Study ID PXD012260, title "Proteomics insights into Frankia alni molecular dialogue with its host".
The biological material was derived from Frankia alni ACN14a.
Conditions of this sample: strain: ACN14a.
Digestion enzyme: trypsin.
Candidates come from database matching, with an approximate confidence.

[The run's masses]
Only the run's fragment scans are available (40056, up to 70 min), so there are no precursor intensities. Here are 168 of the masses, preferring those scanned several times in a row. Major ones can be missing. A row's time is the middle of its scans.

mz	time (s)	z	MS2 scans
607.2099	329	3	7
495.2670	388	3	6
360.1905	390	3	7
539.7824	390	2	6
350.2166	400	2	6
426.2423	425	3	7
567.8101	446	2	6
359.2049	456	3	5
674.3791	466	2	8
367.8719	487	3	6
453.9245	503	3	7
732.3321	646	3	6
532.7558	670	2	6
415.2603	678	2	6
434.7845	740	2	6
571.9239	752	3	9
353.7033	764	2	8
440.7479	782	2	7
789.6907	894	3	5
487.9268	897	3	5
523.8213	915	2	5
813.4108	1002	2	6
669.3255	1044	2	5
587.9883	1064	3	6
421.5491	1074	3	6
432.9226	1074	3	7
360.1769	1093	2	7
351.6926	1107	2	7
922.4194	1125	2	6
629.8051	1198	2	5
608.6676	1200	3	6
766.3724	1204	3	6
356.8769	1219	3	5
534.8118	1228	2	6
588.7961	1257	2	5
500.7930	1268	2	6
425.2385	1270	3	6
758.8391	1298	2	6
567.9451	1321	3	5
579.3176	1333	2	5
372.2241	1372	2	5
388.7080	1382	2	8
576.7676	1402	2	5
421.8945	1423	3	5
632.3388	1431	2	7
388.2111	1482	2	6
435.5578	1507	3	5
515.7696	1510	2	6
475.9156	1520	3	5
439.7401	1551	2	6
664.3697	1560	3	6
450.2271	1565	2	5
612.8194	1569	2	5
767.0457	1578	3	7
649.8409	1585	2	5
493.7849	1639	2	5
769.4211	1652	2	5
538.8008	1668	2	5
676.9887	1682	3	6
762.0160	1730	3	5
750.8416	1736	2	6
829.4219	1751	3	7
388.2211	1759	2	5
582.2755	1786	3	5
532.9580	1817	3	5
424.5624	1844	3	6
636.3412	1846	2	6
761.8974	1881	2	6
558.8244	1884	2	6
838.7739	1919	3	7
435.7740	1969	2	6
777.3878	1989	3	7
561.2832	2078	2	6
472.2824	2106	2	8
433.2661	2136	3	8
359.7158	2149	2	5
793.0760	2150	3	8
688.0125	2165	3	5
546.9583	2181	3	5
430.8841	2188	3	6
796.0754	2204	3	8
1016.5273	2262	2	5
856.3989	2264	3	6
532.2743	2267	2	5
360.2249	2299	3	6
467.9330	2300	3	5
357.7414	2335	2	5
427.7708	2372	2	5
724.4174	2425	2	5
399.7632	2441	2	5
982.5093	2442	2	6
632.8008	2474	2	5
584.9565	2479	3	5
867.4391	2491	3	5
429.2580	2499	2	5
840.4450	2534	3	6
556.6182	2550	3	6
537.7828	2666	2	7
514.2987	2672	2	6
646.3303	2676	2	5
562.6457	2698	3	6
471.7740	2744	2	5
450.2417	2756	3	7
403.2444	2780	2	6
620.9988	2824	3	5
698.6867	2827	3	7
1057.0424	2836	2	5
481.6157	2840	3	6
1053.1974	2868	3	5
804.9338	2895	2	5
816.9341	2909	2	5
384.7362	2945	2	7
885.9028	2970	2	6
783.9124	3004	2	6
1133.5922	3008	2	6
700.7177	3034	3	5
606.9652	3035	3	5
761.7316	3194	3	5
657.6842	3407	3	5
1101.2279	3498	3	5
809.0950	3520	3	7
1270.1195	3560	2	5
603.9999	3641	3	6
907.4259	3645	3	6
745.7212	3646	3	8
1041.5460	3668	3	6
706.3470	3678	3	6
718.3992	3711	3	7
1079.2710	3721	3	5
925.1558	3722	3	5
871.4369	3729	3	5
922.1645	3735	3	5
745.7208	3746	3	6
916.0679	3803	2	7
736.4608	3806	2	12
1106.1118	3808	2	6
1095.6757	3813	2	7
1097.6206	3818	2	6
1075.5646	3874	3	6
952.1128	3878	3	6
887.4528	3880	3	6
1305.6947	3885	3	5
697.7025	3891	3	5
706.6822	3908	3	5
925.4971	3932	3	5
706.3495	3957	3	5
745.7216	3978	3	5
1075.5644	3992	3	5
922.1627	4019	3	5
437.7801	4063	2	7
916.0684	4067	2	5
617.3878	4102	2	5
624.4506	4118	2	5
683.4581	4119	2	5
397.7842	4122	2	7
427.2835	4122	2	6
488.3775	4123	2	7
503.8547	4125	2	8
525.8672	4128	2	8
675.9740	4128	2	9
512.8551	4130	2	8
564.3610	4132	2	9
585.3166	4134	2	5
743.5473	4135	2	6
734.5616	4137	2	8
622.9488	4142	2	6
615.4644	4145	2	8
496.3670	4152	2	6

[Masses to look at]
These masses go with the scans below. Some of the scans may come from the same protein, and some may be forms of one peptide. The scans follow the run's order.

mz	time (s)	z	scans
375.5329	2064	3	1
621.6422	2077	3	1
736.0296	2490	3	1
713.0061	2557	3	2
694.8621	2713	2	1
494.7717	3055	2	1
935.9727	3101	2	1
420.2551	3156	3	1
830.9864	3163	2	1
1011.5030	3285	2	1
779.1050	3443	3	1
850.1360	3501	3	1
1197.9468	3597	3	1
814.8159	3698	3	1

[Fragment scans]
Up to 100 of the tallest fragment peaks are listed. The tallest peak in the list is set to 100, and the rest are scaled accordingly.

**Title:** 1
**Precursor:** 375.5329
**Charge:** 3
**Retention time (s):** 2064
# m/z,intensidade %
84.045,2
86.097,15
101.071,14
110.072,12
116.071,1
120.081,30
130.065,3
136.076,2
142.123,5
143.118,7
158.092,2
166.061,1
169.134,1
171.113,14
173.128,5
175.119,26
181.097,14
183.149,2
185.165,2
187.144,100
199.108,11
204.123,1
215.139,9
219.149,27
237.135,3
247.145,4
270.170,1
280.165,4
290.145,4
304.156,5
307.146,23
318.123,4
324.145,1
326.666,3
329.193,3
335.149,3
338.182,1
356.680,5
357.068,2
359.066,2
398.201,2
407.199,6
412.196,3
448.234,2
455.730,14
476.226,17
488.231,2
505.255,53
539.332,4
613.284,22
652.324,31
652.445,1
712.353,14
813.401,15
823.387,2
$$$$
Peak labels:
86.097	L/I immonium
110.072	H immonium
158.092	y(1)-NH3
171.113	PT-CO internal
175.119	y(1)
181.097	PT-H2O internal
187.144	a(2)
199.108	PT internal
215.139	b(2)
237.135	VH internal
290.145	y(2)
304.156	y(7)^3
307.146	y(4)^2
324.145	HW internal
338.182	TVH internal
356.680	y(5)^2
398.201	y(6)-H2O^2
455.730	y(7)^2
476.226	y(3)
613.284	y(4)
712.353	y(5)
813.401	y(6)
Best hit: TLPTVHWDR (very strong)

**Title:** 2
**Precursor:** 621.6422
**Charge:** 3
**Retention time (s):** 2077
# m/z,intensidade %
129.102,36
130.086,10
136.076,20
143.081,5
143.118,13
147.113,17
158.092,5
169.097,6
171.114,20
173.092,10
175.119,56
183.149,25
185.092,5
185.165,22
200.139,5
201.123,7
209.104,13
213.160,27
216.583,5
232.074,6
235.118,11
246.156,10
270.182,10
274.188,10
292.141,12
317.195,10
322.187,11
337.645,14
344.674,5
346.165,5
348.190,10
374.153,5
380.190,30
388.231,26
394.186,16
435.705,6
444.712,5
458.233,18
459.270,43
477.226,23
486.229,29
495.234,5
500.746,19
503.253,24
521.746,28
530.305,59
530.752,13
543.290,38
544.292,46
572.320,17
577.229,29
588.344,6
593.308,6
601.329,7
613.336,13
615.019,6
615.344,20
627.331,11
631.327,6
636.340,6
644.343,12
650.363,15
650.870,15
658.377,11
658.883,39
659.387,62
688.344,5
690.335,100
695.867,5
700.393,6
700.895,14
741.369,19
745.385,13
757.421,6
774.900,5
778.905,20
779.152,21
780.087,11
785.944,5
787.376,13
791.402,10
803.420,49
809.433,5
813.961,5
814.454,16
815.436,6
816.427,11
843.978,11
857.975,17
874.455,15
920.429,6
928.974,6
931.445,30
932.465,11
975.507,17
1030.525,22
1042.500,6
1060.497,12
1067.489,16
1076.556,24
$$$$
Peak labels:
158.092	y(1)-NH3
175.119	y(1)
209.104	b(2)
246.156	y(2)
317.195	y(3)
337.645	b(6)^2
346.165	b(3)
374.153	C[+57.0215]AAA internal
388.231	y(4)
394.186	b(7)^2
435.705	b(8)-H2O^2
444.712	b(8)^2
459.270	y(5)
486.229	b(9)-H2O^2
495.234	b(9)^2
521.746	b(10)-H2O^2
530.305	y(6)
530.752	b(10)^2
577.229	b(5)
690.335	y(7)
787.376	b(7)
803.420	y(8)
874.455	y(9)
975.507	y(10)
1042.500	b(10)-H2O
1060.497	b(10)
1076.556	y(11)
Best hit: AHHAC[+57.0215]PITTALC[+57.0215]AAAAAR (very strong)

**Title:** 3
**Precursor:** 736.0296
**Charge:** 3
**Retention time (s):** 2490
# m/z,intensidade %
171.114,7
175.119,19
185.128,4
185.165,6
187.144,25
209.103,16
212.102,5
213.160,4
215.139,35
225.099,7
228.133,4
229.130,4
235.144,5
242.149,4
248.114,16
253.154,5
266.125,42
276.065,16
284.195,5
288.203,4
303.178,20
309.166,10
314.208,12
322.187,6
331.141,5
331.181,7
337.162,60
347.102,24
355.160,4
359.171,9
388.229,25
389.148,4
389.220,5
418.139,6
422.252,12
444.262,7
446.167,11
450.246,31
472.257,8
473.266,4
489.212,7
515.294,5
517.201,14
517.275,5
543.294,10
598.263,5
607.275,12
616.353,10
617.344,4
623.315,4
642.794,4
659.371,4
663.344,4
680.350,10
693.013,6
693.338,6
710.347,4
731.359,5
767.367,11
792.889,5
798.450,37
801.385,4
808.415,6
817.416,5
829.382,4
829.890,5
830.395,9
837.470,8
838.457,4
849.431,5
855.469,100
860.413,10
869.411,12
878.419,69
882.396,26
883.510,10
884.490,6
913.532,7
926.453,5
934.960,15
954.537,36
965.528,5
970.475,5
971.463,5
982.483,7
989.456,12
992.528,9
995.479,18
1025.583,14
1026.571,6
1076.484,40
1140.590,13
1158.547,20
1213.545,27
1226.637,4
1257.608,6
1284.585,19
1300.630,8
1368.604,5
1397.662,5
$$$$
Peak labels:
175.119	y(1)
212.102	PGG internal
229.130	y(2)-NH3
248.114	b(3)-H2O
266.125	b(3)
309.166	a(4)
322.187	HAL internal
337.162	b(4)
359.171	PGGF internal
388.229	y(4)
389.220	GFLA internal
422.252	a(5)
450.246	b(5)
472.257	PGGFL internal
543.294	PGGFLA internal
598.263	y(11)-H2O^2
607.275	y(11)^2
642.794	y(12)^2
693.013	y(20)^3
731.359	y(7)
801.385	y(15)^2
808.415	b(9)
829.890	y(16)^2
830.395	y(16)^2 iso1
860.413	y(8)
869.411	y(17)-H2O^2
878.419	y(17)^2
926.453	y(18)-NH3^2
934.960	y(18)^2
970.475	y(19)^2
971.463	b(20)-H2O^2
989.456	y(9)
992.528	b(11)
1076.484	y(10)
1213.545	y(11)
1284.585	y(12)
1397.662	y(13)
Best hit: GAHALPGGFLAHSEEDLDAAAR picked at isotope +1 (very strong)

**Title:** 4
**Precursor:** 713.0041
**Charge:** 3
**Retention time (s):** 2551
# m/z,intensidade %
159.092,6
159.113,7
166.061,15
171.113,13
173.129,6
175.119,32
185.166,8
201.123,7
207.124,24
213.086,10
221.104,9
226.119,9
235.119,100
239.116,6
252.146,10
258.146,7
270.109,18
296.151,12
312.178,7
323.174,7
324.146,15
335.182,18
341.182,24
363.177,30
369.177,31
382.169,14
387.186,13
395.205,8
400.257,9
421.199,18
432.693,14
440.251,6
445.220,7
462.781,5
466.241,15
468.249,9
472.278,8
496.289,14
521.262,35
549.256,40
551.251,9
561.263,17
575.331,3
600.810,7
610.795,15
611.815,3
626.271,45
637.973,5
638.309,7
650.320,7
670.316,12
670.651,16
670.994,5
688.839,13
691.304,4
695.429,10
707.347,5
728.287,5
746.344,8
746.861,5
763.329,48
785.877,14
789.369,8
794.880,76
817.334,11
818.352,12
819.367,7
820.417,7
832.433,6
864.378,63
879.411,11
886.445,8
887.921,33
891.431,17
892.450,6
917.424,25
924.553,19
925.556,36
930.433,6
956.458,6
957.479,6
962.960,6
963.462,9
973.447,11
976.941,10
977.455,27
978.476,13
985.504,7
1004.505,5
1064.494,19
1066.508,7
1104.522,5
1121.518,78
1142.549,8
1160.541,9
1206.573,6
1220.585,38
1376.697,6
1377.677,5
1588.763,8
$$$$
Peak labels:
159.092	W immonium
173.129	SI-CO internal
175.119	y(1)
201.123	SI internal
207.124	PH-CO internal
213.086	PD internal
221.104	TH-H2O internal
226.119	b(3)
235.119	PH internal
239.116	TH internal
258.146	GSI internal
270.109	PDG internal
296.151	HW-CO internal
324.146	HW internal
335.182	a(4)
363.177	b(4)
369.177	PDGV internal
382.169	y(6)^2
395.205	y(3)
421.199	PHW internal
432.693	y(7)^2
466.241	y(4)
521.262	a(5)
549.256	b(5)
561.263	y(10)^2
610.795	y(11)^2
626.271	y(5)
637.973	y(17)^3
638.309	y(17)^3 iso1
670.316	y(18)^3
670.651	y(18)^3 iso1
688.839	y(13)^2
763.329	y(6)
785.877	y(15)-H2O^2
794.880	y(15)^2
818.352	b(8)
864.378	y(7)
879.411	y(16)-NH3^2
887.921	y(16)^2
917.424	b(9)
956.458	y(17)^2
977.455	y(8)
1064.494	y(9)
1121.518	y(10)
1142.549	b(12)-H2O
1160.541	b(12)
1220.585	y(11)
1588.763	y(15)
Best hit: GAPHWPDGVVGSITHC[+57.0215]AGYR (very strong)

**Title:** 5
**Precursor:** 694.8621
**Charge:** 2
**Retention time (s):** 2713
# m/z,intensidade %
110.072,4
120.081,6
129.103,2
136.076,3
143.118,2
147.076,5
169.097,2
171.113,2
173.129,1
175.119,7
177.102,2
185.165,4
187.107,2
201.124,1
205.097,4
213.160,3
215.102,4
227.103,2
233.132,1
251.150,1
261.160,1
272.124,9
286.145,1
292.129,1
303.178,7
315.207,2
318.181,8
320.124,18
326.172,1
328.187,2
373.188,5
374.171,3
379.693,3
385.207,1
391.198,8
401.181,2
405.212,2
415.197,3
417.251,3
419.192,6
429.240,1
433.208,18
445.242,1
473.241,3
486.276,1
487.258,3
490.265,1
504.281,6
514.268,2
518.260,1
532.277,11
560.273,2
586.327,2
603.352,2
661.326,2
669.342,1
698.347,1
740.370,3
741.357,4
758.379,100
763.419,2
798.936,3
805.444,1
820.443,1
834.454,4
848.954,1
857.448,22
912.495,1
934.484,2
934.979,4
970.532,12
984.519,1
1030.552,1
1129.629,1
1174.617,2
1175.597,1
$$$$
Peak labels:
120.081	F immonium
175.119	y(1)
177.102	GF-CO internal
185.165	LV-CO internal
187.107	a(2)
205.097	GF internal
213.160	LV internal
215.102	b(2)
261.160	FL internal
272.124	b(3)
303.178	y(2)
318.181	GFL internal
320.124	DGF internal
379.693	y(7)^2
391.198	a(4)
401.181	b(4)-H2O
415.197	y(3)-NH3
417.251	GFLV internal
419.192	b(4)
433.208	DGFL internal
504.281	a(5)
514.268	b(5)-H2O
532.277	b(5)
560.273	y(5)
661.326	y(6)
740.370	y(7)-H2O
741.357	y(7)-NH3
758.379	y(7)
857.448	y(8)
970.532	y(9)
1174.617	y(11)
Best hit: VDGFLVPTGAEQR (very strong)

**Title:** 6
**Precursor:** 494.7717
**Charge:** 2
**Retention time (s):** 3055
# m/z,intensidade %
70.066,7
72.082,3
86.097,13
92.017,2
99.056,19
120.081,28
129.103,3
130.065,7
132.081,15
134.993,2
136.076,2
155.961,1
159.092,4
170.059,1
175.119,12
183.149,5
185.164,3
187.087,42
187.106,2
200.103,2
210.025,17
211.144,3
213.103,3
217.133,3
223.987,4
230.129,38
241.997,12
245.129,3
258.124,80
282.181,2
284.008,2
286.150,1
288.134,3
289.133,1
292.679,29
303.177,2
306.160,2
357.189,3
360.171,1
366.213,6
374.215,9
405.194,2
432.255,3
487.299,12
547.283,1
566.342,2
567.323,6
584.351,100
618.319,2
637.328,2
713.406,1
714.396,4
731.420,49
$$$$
Peak labels:
70.066	P immonium
86.097	L/I immonium
120.081	F immonium
159.092	W immonium
175.119	y(1)
183.149	PL-CO internal
200.103	AQ internal
211.144	PL internal
217.133	FP-CO internal
230.129	a(2)
245.129	FP internal
258.124	b(2)
282.181	PLA internal
286.150	y(2)-NH3
292.679	y(5)^2
303.177	y(2)
357.189	y(3)-NH3
366.213	y(6)^2
374.215	y(3)
405.194	b(3)
487.299	y(4)
567.323	y(5)-NH3
584.351	y(5)
714.396	y(6)-NH3
731.420	y(6)
Best hit: AWFPLAQR (very strong)

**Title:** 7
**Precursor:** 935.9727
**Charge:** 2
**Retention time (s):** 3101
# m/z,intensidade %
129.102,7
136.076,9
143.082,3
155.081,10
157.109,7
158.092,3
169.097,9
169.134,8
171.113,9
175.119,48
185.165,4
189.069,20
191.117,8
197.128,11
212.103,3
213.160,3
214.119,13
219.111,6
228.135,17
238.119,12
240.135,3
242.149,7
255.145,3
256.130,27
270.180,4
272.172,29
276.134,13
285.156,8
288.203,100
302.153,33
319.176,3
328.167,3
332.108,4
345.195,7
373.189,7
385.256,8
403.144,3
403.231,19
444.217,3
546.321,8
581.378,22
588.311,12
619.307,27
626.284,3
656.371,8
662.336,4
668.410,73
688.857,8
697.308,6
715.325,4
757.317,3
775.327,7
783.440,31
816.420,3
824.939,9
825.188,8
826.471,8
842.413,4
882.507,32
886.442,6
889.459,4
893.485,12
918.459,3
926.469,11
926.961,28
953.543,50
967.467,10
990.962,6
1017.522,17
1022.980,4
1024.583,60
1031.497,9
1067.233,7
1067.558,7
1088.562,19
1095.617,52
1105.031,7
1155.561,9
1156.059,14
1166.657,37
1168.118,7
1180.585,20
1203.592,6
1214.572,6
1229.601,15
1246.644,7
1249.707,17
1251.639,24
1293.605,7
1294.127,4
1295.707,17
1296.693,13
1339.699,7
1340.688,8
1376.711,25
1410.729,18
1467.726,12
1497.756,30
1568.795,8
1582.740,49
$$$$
Peak labels:
143.082	AA internal
157.109	y(1)-H2O
158.092	y(1)-NH3
169.134	PV-CO internal
171.113	GL internal
175.119	y(1)
185.165	VL-CO internal
189.069	b(2)
197.128	PV internal
213.160	VL internal
214.119	AAA internal
242.149	GLA internal
255.145	y(2)-NH3
272.172	y(2)
285.156	AAAA internal
302.153	b(3)
332.108	SDE internal
345.195	a(4)
373.189	b(4)
385.256	y(3)
403.144	ASDE internal
581.378	y(5)
668.410	y(6)
757.317	b(8)-H2O
775.327	b(8)
783.440	y(7)
882.507	y(8)
926.469	precursor-H2O^2
926.961	precursor-NH3^2
953.543	y(9)
1024.583	y(10)
1095.617	y(11)
1166.657	y(12)
1295.707	y(13)
1410.729	y(14)
1497.756	y(15)
1568.795	y(16)
Best hit: MGLASDEAAAAVDSPVLPR picked at isotope +1 (very strong)

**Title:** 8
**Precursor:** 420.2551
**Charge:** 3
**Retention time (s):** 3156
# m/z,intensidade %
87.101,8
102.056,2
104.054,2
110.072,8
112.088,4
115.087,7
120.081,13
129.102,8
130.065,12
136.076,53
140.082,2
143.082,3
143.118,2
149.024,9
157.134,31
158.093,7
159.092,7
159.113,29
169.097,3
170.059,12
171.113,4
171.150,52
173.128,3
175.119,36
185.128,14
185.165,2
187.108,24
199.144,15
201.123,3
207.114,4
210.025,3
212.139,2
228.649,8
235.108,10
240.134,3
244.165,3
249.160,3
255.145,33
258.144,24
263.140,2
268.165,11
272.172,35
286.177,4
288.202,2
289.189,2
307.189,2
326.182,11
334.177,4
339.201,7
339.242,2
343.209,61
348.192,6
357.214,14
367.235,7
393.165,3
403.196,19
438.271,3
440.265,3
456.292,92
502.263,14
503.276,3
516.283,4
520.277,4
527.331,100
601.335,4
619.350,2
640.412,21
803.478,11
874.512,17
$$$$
Peak labels:
112.088	R-NH3 immonium
136.076	Y immonium
143.118	VA-CO internal
157.134	LA-CO internal
158.093	y(1)-NH3
159.113	VS-CO internal
169.097	AP internal
171.113	VA internal
171.150	a(2)
175.119	y(1)
185.128	LA internal
187.108	VS internal
199.144	b(2)
207.114	AY-CO internal
228.649	y(4)^2
235.108	AY internal
240.134	SVA-H2O internal
255.145	y(2)-NH3
258.144	SVA internal
268.165	b(3)-H2O
272.172	y(2)
286.177	b(3)
326.182	y(3)-NH3
334.177	VAY internal
343.209	y(3)
348.192	AYL internal
357.214	VSVA internal
367.235	b(4)-H2O
438.271	b(5)-H2O
456.292	y(4)
527.331	y(5)
601.335	b(6)-H2O
619.350	b(6)
640.412	y(6)
803.478	b(8)
874.512	y(8)
Best hit: VVSVAYLAIAPR (very strong)

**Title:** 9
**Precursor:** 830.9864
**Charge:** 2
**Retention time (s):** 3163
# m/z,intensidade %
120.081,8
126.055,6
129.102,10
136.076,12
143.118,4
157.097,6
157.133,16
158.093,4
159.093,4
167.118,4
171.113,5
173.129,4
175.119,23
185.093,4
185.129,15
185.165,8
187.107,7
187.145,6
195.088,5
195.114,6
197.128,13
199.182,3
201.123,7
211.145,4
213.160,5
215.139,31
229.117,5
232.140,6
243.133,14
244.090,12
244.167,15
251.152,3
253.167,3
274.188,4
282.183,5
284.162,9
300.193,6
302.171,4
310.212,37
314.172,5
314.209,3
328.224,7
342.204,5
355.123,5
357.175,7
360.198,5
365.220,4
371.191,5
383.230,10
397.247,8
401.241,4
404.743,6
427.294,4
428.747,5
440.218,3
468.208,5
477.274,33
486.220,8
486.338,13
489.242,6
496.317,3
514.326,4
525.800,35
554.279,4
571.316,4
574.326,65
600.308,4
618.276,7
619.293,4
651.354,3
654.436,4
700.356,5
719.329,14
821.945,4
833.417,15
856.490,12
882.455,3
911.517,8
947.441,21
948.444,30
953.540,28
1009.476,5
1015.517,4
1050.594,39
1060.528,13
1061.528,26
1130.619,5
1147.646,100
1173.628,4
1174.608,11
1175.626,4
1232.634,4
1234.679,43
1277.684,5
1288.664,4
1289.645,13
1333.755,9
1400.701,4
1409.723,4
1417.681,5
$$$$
Peak labels:
157.097	SP-CO internal
158.093	y(1)-NH3
167.118	PP-CO internal
175.119	y(1)
185.093	SP internal
185.165	IV-CO internal
187.107	VS internal
187.145	a(2)
195.114	PP internal
197.128	b(2)-H2O
201.123	DL-CO internal
213.160	IV internal
215.139	b(2)
229.117	DL internal
274.188	y(2)
282.183	IVS-H2O internal
284.162	VSP internal
300.193	IVS internal
310.212	b(3)-H2O
314.209	TIV internal
328.224	b(3)
397.247	IVSP internal
401.241	TIVS internal
427.294	b(4)
428.747	y(8)^2
468.208	PPSAD internal
477.274	y(9)^2
486.338	y(4)
496.317	b(5)-H2O
514.326	b(5)
525.800	y(10)^2
574.326	y(11)^2
856.490	y(8)
953.540	y(9)
1050.594	y(10)
1130.619	y(11)-NH3
1147.646	y(11)
1175.626	b(12)
1234.679	y(12)
1333.755	y(13)
Best hit: LTIVSPPPPSADLVVR (very strong)

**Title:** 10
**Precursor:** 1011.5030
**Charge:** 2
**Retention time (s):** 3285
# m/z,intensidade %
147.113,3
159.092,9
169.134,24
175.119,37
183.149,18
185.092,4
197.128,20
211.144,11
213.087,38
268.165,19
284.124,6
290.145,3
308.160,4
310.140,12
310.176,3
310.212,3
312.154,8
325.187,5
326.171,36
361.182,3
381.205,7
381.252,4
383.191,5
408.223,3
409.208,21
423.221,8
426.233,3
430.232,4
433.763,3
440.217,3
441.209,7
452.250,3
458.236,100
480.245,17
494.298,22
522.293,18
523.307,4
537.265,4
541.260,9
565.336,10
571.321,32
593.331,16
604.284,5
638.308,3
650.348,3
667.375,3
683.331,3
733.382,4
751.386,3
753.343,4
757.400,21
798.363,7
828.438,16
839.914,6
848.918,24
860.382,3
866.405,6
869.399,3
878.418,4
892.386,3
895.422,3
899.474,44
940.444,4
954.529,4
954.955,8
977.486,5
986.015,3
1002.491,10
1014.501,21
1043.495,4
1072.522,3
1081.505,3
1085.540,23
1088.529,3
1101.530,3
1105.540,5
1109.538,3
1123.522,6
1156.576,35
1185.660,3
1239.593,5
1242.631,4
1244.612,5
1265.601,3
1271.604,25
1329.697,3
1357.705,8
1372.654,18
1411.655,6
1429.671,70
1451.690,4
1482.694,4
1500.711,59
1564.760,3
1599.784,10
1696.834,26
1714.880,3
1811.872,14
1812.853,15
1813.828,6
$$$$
Peak labels:
159.092	W immonium
169.134	PV-CO internal
175.119	y(1)
183.149	a(2)
185.092	PD-CO internal
197.128	PV internal
211.144	b(2)
213.087	PD internal
268.165	PVA internal
284.124	PAD internal
290.145	y(2)
308.160	b(3)-H2O
310.140	PDP internal
312.154	DPV internal
325.187	PVAG internal
326.171	b(3)
361.182	y(3)
383.191	DPVA internal
409.208	PDPV internal
423.221	b(4)
426.233	PVAGT internal
441.209	y(4)-NH3
458.236	y(4)
480.245	PDPVA internal
494.298	a(5)
522.293	b(5)
537.265	PDPVAG internal
541.260	PVAGTD internal
565.336	a(6)
571.321	y(5)
593.331	b(6)
650.348	b(7)
733.382	b(8)-H2O
757.400	y(6)
828.438	y(7)
839.914	y(17)-H2O^2
848.918	y(17)^2
899.474	y(8)
954.955	y(19)^2
1002.491	precursor-H2O^2
1014.501	y(9)
1085.540	y(10)
1123.522	b(12)
1156.576	y(11)
1265.601	b(14)
1271.604	y(12)
1372.654	y(13)
1411.655	y(14)-H2O
1429.671	y(14)
1451.690	b(15)
1482.694	y(15)-H2O
1500.711	y(15)
1564.760	b(16)
1599.784	y(16)
1696.834	y(17)
1811.872	y(18)
Best hit: LPDPVAGTDAADAAWLPADR (very strong)

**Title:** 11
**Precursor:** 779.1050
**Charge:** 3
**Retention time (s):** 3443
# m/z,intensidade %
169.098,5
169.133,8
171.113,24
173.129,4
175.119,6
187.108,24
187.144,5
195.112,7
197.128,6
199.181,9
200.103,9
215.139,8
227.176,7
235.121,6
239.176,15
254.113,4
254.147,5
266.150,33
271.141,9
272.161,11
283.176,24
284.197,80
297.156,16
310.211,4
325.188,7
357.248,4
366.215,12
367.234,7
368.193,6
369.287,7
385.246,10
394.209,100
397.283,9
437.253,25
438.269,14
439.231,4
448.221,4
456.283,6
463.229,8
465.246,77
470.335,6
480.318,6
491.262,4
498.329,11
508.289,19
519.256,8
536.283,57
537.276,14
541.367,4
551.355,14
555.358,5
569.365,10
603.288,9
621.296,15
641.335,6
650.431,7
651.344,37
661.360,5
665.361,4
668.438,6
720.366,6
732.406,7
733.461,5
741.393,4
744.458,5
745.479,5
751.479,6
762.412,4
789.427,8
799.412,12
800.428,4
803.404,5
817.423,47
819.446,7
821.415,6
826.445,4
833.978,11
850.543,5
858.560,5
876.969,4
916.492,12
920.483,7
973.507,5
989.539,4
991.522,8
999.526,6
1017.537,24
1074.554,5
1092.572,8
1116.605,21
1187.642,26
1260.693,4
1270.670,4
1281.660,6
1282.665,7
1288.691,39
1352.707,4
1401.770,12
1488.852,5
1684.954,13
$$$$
Peak labels:
169.098	y(2)-H2O
171.113	b(2)
187.108	y(2)
266.150	PPA internal
271.141	AQA internal
272.161	TAV internal
284.197	b(3)
297.156	PAQ internal
368.193	y(4)-H2O
369.287	a(4)
385.246	LTAV internal
394.209	PPAQ internal
397.283	b(4)
439.231	PAQAA internal
463.229	PHLD internal
465.246	PPAQA internal
470.335	a(5)
480.318	b(5)-H2O
498.329	b(5)
536.283	PPAQAA internal
537.276	y(6)-NH3
551.355	b(6)-H2O
569.365	b(6)
621.296	PHLDGT internal
650.431	b(7)-H2O
651.344	y(7)
668.438	b(7)
751.479	b(8)-H2O
833.978	b(17)-H2O^2
850.543	b(9)-H2O
1352.707	y(14)-H2O
1488.852	b(15)
1684.954	b(17)
Best hit: GLLLTAVTVPHLDGTPVPPAQAAP (strong)

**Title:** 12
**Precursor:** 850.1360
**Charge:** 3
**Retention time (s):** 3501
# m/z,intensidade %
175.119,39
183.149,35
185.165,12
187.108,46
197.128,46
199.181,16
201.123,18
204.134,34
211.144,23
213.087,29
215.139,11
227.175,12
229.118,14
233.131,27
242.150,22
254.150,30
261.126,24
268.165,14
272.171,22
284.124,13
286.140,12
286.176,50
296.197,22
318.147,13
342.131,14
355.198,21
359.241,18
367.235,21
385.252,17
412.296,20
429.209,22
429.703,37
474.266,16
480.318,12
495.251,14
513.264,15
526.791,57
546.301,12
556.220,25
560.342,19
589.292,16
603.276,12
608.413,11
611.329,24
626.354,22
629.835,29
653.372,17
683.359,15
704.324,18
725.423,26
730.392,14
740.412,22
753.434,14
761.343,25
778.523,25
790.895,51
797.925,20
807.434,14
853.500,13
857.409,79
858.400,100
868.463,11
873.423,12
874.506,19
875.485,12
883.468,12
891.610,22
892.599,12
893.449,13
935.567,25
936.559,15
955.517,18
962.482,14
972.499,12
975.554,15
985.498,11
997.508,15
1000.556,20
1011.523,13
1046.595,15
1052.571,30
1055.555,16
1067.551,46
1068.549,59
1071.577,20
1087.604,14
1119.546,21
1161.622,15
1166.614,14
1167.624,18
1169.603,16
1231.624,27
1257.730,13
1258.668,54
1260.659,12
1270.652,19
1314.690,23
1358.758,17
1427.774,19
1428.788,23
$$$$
Peak labels: nothing assigned
Best hit: unassigned

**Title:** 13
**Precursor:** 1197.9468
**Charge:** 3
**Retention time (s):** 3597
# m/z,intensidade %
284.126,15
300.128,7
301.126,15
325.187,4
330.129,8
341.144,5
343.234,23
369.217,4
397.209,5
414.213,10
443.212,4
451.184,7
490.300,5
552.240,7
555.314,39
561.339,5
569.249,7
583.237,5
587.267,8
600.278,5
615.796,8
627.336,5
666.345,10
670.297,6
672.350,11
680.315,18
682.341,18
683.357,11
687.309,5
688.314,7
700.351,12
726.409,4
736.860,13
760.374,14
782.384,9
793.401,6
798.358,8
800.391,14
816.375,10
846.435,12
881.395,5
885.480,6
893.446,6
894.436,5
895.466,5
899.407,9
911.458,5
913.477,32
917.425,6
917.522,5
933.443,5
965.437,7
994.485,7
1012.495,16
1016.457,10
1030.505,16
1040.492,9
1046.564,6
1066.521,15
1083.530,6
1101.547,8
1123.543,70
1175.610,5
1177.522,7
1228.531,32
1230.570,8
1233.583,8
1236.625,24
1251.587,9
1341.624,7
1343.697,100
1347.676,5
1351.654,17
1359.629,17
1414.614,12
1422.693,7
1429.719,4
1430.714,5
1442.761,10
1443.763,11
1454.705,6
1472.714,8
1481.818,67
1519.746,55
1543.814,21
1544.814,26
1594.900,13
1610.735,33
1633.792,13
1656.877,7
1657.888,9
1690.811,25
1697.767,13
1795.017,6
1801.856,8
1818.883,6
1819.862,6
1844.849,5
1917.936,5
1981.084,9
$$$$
Peak labels:
490.300	y(4)
561.339	y(5)
672.350	y(12)^2
682.341	b(7)-H2O
700.351	b(7)
893.446	b(9)-H2O
911.458	b(9)
917.522	y(8)
1012.495	a(10)
1040.492	b(10)
1046.564	y(9)
1175.610	y(10)
1233.583	b(12)-H2O
1251.587	b(12)
1343.697	y(12)
1442.761	y(13)
1443.763	y(13) iso1
1543.814	y(14)
1544.814	y(14) iso1
Best hit: TIGIDAEPNEPNPQGVTAQITVPAEEGWLATLTR picked at isotope +3 (strong)

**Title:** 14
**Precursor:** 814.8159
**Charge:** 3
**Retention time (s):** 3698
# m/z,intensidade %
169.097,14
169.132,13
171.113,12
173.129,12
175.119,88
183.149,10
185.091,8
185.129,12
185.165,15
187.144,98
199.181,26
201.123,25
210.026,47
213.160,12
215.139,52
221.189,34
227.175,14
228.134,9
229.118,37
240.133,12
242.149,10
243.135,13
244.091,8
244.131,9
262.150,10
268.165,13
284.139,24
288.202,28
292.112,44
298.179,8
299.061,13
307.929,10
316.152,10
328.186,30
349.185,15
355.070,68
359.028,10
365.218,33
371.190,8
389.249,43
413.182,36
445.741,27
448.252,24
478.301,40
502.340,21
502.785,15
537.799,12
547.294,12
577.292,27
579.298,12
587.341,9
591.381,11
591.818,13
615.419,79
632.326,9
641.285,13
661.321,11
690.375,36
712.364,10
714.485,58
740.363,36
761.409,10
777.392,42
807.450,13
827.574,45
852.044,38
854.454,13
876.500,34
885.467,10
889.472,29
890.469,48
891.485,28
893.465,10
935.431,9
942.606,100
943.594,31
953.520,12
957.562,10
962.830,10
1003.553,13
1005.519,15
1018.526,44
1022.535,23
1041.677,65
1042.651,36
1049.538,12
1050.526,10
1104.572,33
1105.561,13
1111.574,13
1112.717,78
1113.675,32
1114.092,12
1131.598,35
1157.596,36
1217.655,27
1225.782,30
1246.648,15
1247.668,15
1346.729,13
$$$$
Peak labels:
175.119	y(1)
201.123	a(2)
229.118	b(2)
268.165	PAV internal
288.202	y(2)
328.186	b(3)
365.218	PPAV internal
389.249	y(3)
413.182	PWE internal
478.301	PPAVL internal
502.340	y(4)
615.419	y(5)
712.364	a(6)
714.485	y(6)
740.363	b(6)
827.574	y(7)
852.044	y(16)^2
942.606	y(8)
1005.519	b(9)
1041.677	y(9)
1104.572	b(10)
1112.717	y(10)
1217.655	b(11)
1225.782	y(11)
Best hit: IDVPWEPPAVLIAVDLVILTLR (very strong)

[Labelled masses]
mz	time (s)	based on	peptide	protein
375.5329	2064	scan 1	TLPTVHWDR	Phosphopantetheinyl transferase PptA (Q0RNC8)
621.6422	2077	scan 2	AHHAC[+57.0215]PITTALC[+57.0215]AAAAAR	Methylitaconate delta2-delta3-isomerase (Q0RF37)
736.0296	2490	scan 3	GAHALPGGFLAHSEEDLDAAAR picked at isotope +1	DNA hydrolase (Q0RIW0)
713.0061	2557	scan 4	GAPHWPDGVVGSITHC[+57.0215]AGYR	Phosphopantetheinyl transferase PptA (Q0RNC8)
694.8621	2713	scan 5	VDGFLVPTGAEQR	DNA hydrolase (Q0RIW0)
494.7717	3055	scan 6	AWFPLAQR	Phosphopantetheinyl transferase PptA (Q0RNC8)
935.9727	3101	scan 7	MGLASDEAAAAVDSPVLPR picked at isotope +1	Methylitaconate delta2-delta3-isomerase (Q0RF37)
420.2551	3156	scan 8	VVSVAYLAIAPR	DNA hydrolase (Q0RIW0)
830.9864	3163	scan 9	LTIVSPPPPSADLVVR	Methylitaconate delta2-delta3-isomerase (Q0RF37)
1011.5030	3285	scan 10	LPDPVAGTDAADAAWLPADR	DNA hydrolase (Q0RIW0)
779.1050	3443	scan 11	GLLLTAVTVPHLDGTPVPPAQAAP	Phosphopantetheinyl transferase PptA (Q0RNC8)
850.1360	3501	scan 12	unlabelled	-
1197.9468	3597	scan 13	TIGIDAEPNEPNPQGVTAQITVPAEEGWLATLTR picked at isotope +3	Phosphopantetheinyl transferase PptA (Q0RNC8)
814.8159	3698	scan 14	IDVPWEPPAVLIAVDLVILTLR	DNA hydrolase (Q0RIW0)

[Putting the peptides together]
- Scans 1, 4, 6, 11 and 13: 5 peptides of Phosphopantetheinyl transferase PptA (FRAAL2312, Q0RNC8). These scans cover residues 70-89, 101-143, 155-162 and 217-240 of its 240 residues.
- Scans 2, 7 and 9: 3 peptides of Methylitaconate delta2-delta3-isomerase (FRAAL5281, Q0RF37). These scans cover residues 309-343 and 350-367 of its 466 residues.
- Scans 3, 5, 8, 10 and 14: 5 peptides of DNA hydrolase (FRAAL3912, Q0RIW0). These scans cover residues 2-23, 41-62, 95-126 and 196-208 of its 242 residues.